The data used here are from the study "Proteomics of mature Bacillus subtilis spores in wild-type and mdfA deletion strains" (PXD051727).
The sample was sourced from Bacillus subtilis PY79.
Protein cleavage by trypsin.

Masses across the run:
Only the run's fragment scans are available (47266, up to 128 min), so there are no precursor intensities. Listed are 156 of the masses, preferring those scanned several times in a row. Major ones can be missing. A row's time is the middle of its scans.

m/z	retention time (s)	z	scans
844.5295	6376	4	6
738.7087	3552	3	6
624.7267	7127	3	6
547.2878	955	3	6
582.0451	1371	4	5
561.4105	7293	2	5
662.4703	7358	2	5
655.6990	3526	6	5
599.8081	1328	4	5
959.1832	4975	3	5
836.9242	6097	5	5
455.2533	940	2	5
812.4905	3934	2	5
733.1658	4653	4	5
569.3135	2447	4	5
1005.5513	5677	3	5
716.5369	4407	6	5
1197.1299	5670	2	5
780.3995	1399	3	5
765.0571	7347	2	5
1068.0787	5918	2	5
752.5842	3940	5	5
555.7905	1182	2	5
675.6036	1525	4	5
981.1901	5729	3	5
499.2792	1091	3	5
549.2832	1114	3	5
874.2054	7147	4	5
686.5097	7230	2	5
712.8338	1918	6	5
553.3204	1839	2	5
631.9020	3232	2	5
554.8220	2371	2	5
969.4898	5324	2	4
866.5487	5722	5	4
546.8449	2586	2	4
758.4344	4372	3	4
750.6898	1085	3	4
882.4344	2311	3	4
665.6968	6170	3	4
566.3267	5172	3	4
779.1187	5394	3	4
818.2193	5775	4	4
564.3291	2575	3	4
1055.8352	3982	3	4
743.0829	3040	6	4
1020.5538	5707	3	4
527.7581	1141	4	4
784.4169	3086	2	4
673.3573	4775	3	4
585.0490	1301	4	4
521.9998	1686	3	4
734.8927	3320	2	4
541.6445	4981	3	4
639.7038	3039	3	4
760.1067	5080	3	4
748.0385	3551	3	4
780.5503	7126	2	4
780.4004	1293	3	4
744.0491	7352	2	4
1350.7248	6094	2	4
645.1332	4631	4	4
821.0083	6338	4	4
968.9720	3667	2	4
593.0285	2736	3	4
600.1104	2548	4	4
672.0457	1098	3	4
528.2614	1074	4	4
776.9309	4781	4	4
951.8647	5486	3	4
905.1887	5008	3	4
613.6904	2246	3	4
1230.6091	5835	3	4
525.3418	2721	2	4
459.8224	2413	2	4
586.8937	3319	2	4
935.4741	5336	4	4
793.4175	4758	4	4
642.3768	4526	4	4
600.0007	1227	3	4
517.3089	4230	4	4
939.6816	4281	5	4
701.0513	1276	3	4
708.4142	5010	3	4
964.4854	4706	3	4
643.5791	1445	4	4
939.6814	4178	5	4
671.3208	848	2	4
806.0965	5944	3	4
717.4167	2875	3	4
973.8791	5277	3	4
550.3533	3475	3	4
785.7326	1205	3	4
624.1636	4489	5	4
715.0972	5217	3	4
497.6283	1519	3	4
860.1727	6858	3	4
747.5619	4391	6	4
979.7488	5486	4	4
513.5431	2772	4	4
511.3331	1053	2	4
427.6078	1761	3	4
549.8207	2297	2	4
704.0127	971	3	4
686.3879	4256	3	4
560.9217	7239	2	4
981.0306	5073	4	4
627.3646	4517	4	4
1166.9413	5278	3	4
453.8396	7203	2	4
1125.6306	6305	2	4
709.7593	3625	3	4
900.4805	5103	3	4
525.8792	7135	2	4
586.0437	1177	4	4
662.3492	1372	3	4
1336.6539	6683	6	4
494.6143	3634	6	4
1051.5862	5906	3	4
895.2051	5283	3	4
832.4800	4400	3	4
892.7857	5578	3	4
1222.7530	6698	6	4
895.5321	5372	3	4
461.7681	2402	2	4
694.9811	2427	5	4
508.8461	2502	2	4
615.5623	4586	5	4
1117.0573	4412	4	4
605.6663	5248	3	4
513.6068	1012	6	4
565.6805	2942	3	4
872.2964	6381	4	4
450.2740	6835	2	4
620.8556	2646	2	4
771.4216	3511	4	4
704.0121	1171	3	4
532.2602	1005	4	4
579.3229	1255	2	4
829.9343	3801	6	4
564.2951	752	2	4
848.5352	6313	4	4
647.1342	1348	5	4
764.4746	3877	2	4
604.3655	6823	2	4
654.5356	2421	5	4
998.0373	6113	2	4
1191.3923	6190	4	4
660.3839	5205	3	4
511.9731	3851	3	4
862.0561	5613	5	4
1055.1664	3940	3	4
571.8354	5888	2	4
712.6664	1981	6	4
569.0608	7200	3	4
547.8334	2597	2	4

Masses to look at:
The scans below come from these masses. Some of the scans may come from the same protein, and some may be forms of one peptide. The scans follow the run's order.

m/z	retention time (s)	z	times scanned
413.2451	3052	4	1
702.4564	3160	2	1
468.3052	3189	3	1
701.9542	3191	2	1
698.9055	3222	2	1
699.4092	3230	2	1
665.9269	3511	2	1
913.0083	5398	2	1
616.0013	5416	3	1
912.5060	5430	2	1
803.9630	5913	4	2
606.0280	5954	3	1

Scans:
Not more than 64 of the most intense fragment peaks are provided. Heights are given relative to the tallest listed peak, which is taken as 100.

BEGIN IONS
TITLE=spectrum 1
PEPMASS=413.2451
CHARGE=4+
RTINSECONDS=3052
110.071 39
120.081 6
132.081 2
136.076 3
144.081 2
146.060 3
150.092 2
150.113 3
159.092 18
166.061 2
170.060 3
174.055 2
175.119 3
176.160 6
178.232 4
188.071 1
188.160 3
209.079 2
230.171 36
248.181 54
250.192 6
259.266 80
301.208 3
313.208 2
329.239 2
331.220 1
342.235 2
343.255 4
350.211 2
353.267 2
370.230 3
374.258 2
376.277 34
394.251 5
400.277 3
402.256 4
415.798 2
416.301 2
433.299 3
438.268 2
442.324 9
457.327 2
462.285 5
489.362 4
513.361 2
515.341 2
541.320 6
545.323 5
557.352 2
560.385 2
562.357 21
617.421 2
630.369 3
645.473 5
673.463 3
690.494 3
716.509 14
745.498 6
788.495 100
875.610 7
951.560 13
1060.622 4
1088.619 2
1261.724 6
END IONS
Best match: unidentified

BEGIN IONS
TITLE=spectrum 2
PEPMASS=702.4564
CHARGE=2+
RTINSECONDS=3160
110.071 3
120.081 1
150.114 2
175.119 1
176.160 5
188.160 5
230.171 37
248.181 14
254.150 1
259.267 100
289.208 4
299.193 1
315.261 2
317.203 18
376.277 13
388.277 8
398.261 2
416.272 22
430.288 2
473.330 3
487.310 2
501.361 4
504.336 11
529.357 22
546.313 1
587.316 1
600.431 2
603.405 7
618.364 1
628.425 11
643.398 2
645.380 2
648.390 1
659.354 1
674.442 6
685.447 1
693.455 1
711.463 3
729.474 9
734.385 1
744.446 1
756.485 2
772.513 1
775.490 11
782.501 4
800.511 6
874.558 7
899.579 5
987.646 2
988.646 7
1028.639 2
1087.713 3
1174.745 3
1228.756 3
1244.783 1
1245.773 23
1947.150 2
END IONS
Best match: [+229.1629]-SVIVTAVQK[+229.1629] via the M+1 peak - secure
Source protein: tRNA (guanine-N(7)-)-methyltransferase (trmB, O34522)
Marked peaks:
376.277: y1
504.336: y2
603.405: y3
674.442: y4
775.490: y5
874.558: y6
987.646: y7
317.203: b1
416.272: b2
529.357: b3
628.425: b4
729.474: b5
800.511: b6
899.579: b7
487.310: y2-NH3
398.261: b2-H2O
711.463: b5-H2O
782.501: b6-H2O
289.208: a1
388.277: a2
501.361: a3
600.431: a4
772.513: a6
230.171: intact tag
988.646: y7 13C

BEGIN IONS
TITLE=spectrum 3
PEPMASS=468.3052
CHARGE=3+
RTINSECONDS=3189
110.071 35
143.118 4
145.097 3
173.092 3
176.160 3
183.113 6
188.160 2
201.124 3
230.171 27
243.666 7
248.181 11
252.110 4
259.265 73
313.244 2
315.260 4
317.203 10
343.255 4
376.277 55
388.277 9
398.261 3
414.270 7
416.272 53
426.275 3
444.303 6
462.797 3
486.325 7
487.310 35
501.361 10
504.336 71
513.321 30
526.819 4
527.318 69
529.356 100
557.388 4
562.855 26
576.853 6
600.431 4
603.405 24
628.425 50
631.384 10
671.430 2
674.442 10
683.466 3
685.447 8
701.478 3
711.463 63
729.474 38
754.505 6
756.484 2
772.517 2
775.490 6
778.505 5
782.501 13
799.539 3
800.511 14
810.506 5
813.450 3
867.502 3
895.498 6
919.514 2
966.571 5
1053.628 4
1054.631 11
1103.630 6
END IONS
Best match: [+229.1629]-SVIVTAVQK[+229.1629] - secure
Source protein: tRNA (guanine-N(7)-)-methyltransferase (trmB, O34522)
Marked peaks:
376.277: y1
504.336: y2
603.405: y3
674.442: y4
775.490: y5
317.203: b1
416.272: b2
529.356: b3
628.425: b4
729.474: b5
800.511: b6
486.325: y2-H2O
487.310: y2-NH3
398.261: b2-H2O
711.463: b5-H2O
782.501: b6-H2O
388.277: a2
501.361: a3
600.431: a4
701.478: a5
772.517: a6
145.097: TA-CO internal
173.092: TA internal
183.113: VT-H2O internal
201.124: VT internal
230.171: intact tag

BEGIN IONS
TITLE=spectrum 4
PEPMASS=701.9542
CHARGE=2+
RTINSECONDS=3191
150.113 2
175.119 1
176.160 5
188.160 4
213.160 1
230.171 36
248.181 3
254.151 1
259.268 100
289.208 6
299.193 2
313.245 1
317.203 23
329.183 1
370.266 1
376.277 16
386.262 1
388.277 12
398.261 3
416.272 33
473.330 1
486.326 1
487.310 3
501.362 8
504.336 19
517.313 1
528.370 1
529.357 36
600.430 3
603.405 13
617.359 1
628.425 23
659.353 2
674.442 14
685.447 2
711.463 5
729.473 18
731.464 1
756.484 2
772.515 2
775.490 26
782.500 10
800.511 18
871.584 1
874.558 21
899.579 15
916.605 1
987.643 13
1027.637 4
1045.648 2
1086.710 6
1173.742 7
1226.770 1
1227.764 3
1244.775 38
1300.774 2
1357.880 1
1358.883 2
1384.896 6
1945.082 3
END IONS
Same neutral mass as scan 3, in a different charge state and at about the same time. Recurring here: that scan's b4, b5, b6, y1, y2, y3, y4 and y5.
Best match: [+229.1629]-SVIVTAVQK[+229.1629] - secure
Source protein: tRNA (guanine-N(7)-)-methyltransferase (trmB, O34522)
Marked peaks:
376.277: y1
504.336: y2
603.405: y3
674.442: y4
775.490: y5
874.558: y6
987.643: y7
1086.710: y8
317.203: b1
416.272: b2
529.357: b3
628.425: b4
729.473: b5
800.511: b6
899.579: b7
1027.637: b8
486.326: y2-H2O
487.310: y2-NH3
398.261: b2-H2O
711.463: b5-H2O
782.500: b6-H2O
289.208: a1
388.277: a2
501.362: a3
600.430: a4
772.515: a6
871.584: a7
213.160: VI internal
230.171: intact tag

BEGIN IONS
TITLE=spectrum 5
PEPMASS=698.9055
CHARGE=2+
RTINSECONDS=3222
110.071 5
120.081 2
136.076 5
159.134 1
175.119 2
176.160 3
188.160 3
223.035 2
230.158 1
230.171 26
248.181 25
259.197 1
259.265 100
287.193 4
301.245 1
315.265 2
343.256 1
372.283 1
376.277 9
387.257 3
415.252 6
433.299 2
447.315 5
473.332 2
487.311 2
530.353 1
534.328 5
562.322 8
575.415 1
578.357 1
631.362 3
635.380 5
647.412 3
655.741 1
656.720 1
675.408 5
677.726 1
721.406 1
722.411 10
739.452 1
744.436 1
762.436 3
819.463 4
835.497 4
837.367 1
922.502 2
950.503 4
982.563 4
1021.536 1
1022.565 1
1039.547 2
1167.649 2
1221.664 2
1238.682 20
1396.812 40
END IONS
Best match: [+229.1629]-GQFISGMAK[+229.1629] - secure
Source protein: tRNA (guanine-N(7)-)-methyltransferase (trmB, O34522)
Marked peaks:
376.277: y1
447.315: y2
578.357: y3
635.380: y4
722.411: y5
835.497: y6
982.563: y7
287.193: b1
415.252: b2
562.322: b3
675.408: b4
762.436: b5
819.463: b6
950.503: b7
1021.536: b8
744.436: b5-H2O
259.197: a1
387.257: a2
534.328: a3
647.412: a4
922.502: a7
1396.812: precursor
120.081: immonium F
230.171: intact tag

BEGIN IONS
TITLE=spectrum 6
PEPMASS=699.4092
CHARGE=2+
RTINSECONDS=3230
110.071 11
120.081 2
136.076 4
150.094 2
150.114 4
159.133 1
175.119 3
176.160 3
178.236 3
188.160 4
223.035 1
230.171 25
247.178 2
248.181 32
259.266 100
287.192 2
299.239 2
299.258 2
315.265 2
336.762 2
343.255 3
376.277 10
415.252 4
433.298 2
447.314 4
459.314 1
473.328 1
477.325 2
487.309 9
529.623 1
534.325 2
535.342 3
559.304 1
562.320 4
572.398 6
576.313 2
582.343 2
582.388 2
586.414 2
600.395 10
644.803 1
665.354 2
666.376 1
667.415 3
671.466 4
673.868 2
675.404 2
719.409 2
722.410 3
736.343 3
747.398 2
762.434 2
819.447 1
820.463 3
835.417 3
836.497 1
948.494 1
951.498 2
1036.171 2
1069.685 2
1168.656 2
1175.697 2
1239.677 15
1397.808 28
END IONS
Best match: [+229.1629]-GQFISGMAK[+229.1629] via the M+1 peak - probable
Source protein: tRNA (guanine-N(7)-)-methyltransferase (trmB, O34522)
Marked peaks:
376.277: y1
447.314: y2
722.410: y5
287.192: b1
415.252: b2
562.320: b3
675.404: b4
762.434: b5
534.325: a3
120.081: immonium F
230.171: intact tag

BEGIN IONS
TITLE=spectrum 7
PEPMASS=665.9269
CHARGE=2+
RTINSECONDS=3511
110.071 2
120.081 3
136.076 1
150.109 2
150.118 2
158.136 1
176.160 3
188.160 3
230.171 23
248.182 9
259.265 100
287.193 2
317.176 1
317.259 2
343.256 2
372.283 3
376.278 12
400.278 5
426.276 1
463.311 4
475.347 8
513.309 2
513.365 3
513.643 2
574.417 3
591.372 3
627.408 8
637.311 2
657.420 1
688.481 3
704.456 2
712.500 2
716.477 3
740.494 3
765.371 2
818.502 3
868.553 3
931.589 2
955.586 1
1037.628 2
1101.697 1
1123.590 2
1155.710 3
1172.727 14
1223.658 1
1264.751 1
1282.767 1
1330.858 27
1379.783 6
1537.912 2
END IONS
Best match: [+229.1629]-GLLNIQSK[+229.1629] - secure
Source protein: Transcriptional activator protein med (med, O32436)
Marked peaks:
376.278: y1
463.311: y2
591.372: y3
704.456: y4
818.502: y5
931.589: y6
287.193: b1
400.278: b2
513.365: b3
627.408: b4
740.494: b5
868.553: b6
955.586: b7
372.283: a2
712.500: a5
657.420: precursor-NH3^2
1330.858: precursor
230.171: intact tag

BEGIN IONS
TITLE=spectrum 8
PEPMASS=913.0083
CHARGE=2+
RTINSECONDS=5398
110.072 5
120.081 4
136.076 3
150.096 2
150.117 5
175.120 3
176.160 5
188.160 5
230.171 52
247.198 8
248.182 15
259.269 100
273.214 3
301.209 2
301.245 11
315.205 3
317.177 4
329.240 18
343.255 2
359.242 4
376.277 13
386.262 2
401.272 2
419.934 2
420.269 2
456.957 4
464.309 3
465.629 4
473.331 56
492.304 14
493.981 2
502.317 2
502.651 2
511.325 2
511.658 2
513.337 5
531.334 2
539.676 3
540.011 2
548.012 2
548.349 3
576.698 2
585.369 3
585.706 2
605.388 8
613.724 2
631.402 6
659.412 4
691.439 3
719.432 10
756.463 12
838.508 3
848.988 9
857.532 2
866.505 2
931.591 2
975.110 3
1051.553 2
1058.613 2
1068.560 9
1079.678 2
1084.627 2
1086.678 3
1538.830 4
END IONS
Best match: [+229.1629]-VYLNFSDPWPK[+229.1629] via the M+1 peak - secure
Source protein: tRNA (guanine-N(7)-)-methyltransferase (trmB, O34522)
Marked peaks:
376.277: y1
473.331: y2
659.412: y3
756.463: y4
329.240: b1
492.304: b2
605.388: b3
719.432: b4
866.505: b5
1068.560: b7
301.245: a1
464.309: a2
691.439: a4
838.508: a5
120.081: immonium F
136.076: immonium Y
230.171: intact tag

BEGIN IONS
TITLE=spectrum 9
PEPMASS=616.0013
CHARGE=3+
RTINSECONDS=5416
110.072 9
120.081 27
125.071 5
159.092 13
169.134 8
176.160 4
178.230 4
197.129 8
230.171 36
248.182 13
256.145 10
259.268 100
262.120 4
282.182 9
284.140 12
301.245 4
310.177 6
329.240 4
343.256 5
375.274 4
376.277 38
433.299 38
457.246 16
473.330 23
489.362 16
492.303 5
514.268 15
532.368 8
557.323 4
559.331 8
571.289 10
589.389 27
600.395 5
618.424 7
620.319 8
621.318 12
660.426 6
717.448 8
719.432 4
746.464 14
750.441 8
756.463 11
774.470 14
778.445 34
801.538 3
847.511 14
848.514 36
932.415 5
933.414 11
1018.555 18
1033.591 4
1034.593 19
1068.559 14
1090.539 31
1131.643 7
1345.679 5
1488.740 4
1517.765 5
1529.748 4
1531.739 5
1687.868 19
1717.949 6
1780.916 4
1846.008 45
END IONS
Best match: [+229.1629]-VYLNFSDPWPK[+229.1629] plus a sodium ion in place of a proton (+21.982 Da), site not determined - probable
Source protein: tRNA (guanine-N(7)-)-methyltransferase (trmB, O34522)
Marked peaks:
376.277: y1
473.330: y2
756.463: y4
621.318: y8^2
1517.765: y10
329.240: b1
492.303: b2
719.432: b4
1090.539: b7
301.245: a1
1846.008: precursor
120.081: immonium F
159.092: immonium W
230.171: intact tag

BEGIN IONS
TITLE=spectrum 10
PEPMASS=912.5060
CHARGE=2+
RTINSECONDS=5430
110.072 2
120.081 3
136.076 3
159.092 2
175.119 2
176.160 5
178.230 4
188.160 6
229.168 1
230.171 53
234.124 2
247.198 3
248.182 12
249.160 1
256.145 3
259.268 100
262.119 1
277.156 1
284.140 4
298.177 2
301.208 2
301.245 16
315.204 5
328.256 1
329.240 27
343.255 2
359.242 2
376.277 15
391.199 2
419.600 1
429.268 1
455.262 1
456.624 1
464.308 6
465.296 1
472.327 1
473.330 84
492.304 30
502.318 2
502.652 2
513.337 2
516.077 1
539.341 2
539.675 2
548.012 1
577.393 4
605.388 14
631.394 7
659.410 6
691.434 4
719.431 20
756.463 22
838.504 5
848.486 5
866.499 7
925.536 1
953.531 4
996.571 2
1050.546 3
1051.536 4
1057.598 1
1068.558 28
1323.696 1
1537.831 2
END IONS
Relative to scan 9, this peptide measures about 21.98 Da lighter. The peaks in common include scan 9's b1, b2, b4, y1, y2 and y4. Shifted by that mass: scan 9's b7 to 1068.558.
Best match: [+229.1629]-VYLNFSDPWPK[+229.1629] - secure
Source protein: tRNA (guanine-N(7)-)-methyltransferase (trmB, O34522)
Marked peaks:
376.277: y1
473.330: y2
659.410: y3
756.463: y4
329.240: b1
492.304: b2
605.388: b3
719.431: b4
866.499: b5
953.531: b6
1068.558: b7
848.486: b5-H2O
1050.546: b7-H2O
1051.536: b7-NH3
301.245: a1
464.308: a2
577.393: a3
691.434: a4
838.504: a5
925.536: a6
234.124: NF-CO internal
249.160: YL-CO internal
256.145: PW-CO internal
262.119: NF internal
277.156: YL internal
284.140: PW internal
391.199: YLN internal
120.081: immonium F
136.076: immonium Y
159.092: immonium W
230.171: intact tag

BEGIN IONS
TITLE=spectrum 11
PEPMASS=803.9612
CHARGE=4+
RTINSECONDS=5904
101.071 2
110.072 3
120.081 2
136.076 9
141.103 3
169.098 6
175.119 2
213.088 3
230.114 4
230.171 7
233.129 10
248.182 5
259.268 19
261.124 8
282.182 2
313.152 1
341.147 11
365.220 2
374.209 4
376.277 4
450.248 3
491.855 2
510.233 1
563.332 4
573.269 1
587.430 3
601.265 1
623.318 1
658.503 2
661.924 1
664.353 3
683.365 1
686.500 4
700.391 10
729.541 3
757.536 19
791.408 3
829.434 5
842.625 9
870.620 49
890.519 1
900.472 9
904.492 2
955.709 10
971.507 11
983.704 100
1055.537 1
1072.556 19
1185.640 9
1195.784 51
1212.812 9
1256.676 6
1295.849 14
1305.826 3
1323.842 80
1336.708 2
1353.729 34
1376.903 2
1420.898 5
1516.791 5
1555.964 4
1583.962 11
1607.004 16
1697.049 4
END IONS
Best match: [+229.1629]-K[+229.1629]VALIPDQPYLYPALTAAEHIQFR - secure
Source protein: SkfA peptide export ATP-binding protein SkfE (skfE, O31427)
Marked peaks:
175.119: y1
450.248: y3
563.332: y4
700.391: y5
829.434: y6
900.472: y7
971.507: y8
1072.556: y9
1185.640: y10
1256.676: y11
1353.729: y12
1516.791: y13
587.430: b1
686.500: b2
757.536: b3
870.620: b4
983.704: b5
1195.784: b7
1323.842: b8
1420.898: b9
1583.962: b10
1697.049: b11
683.365: y5-NH3
1055.537: y9-NH3
1336.708: y12-NH3
1305.826: b8-H2O
658.503: a2
729.541: a3
842.625: a4
955.709: a5
1295.849: a8
1555.964: a10
141.103: PA-CO internal
169.098: PA internal
213.088: PD internal
233.129: PY-CO internal
261.124: PY internal
282.182: PAL internal
341.147: PDQ internal
374.209: PYL internal
601.265: PDQPY internal
101.071: immonium Q
110.072: immonium H
120.081: immonium F
136.076: immonium Y
230.171: intact tag

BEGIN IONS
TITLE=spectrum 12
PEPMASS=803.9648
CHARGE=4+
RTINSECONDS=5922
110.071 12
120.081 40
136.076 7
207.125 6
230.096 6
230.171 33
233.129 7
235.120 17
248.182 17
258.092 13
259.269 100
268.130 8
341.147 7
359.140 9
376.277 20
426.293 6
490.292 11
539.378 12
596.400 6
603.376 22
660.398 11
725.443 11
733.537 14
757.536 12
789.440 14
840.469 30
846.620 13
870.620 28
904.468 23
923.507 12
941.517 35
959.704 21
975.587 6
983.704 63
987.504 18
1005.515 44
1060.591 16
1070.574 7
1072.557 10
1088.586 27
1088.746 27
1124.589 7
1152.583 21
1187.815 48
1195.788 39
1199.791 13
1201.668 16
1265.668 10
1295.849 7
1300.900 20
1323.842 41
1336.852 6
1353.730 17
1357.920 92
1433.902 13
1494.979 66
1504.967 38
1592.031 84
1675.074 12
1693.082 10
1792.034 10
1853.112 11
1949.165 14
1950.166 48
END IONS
The same precursor as scan 11 and at about the same time. The peaks in common include that scan's b3, b4, b5, b7, b8, y9 and y12.
Best match: [+229.1629]-K[+229.1629]VALIPDQPYLYPALTAAEHIQFR - probable
Source protein: SkfA peptide export ATP-binding protein SkfE (skfE, O31427)
Marked peaks:
1072.557: y9
1353.730: y12
757.536: b3
870.620: b4
983.704: b5
1195.788: b7
1323.842: b8
1295.849: a8
110.071: immonium H
120.081: immonium F
136.076: immonium Y
230.171: intact tag

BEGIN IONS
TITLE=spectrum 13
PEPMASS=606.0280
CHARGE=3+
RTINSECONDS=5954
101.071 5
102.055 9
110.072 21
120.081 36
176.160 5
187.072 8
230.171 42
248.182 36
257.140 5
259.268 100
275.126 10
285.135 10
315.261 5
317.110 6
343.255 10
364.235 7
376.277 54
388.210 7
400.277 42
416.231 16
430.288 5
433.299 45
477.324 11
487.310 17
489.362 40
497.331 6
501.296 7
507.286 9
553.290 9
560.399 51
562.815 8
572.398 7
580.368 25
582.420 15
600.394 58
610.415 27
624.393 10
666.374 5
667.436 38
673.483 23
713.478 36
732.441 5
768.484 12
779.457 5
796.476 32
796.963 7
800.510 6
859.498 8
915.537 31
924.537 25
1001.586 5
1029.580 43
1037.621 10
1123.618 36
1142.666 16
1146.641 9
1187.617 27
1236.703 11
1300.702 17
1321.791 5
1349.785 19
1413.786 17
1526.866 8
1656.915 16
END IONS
Best match: [+229.1629]-IGPLGEQLILHHFL - secure
Source protein: Uncharacterized N-acetyltransferase YbbJ (ybbJ, Q45583)
Marked peaks:
416.231: y3
553.290: y4
666.374: y5
779.457: y6
343.255: b1
400.277: b2
497.331: b3
610.415: b4
667.436: b5
796.476: b6
924.537: b7
1037.621: b8
315.261: a1
582.420: a4
768.484: a6
364.235: ILH internal
388.210: LHH internal
501.296: ILHH internal
101.071: immonium Q
102.055: immonium E
110.072: immonium H
120.081: immonium F
230.171: intact tag
Further peaks fit a co-eluting peptide: [+229.1629]-SIGLISDNLLALK[+229.1629] [z=3] - y1 376.277, b2 430.288, b3 487.310, y2 489.362, y3 560.399, b4 600.394, y4 673.483, b5 713.478, b6 800.510, b7 915.537, b8 1029.580, b9 1142.666

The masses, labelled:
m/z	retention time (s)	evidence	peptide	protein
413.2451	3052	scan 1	not assigned	-
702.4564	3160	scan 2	[+229.1629]-SVIVTAVQK[+229.1629] via the M+1 peak	trmB
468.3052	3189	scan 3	[+229.1629]-SVIVTAVQK[+229.1629]	trmB
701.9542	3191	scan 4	[+229.1629]-SVIVTAVQK[+229.1629]	trmB
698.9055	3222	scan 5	[+229.1629]-GQFISGMAK[+229.1629]	trmB
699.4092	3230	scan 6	[+229.1629]-GQFISGMAK[+229.1629] via the M+1 peak	trmB
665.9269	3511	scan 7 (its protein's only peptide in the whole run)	[+229.1629]-GLLNIQSK[+229.1629]	med (rests on one peptide)
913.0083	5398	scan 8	[+229.1629]-VYLNFSDPWPK[+229.1629] via the M+1 peak	trmB
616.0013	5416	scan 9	[+229.1629]-VYLNFSDPWPK[+229.1629] + a sodium ion in place of a proton (+21.982 Da) (site open)	trmB
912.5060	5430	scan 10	[+229.1629]-VYLNFSDPWPK[+229.1629]	trmB
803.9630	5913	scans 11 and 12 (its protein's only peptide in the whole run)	[+229.1629]-K[+229.1629]VALIPDQPYLYPALTAAEHIQFR	skfE (rests on one peptide)
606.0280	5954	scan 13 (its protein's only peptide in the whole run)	[+229.1629]-IGPLGEQLILHHFL	ybbJ (rests on one peptide)

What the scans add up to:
- Scans 2, 3, 4, 5, 6, 8, 9 and 10: 3 peptides of tRNA (guanine-N(7)-)-methyltransferase (trmB, O34522). These scans cover residues 50-58, 73-81 and 112-122 of its 213 residues.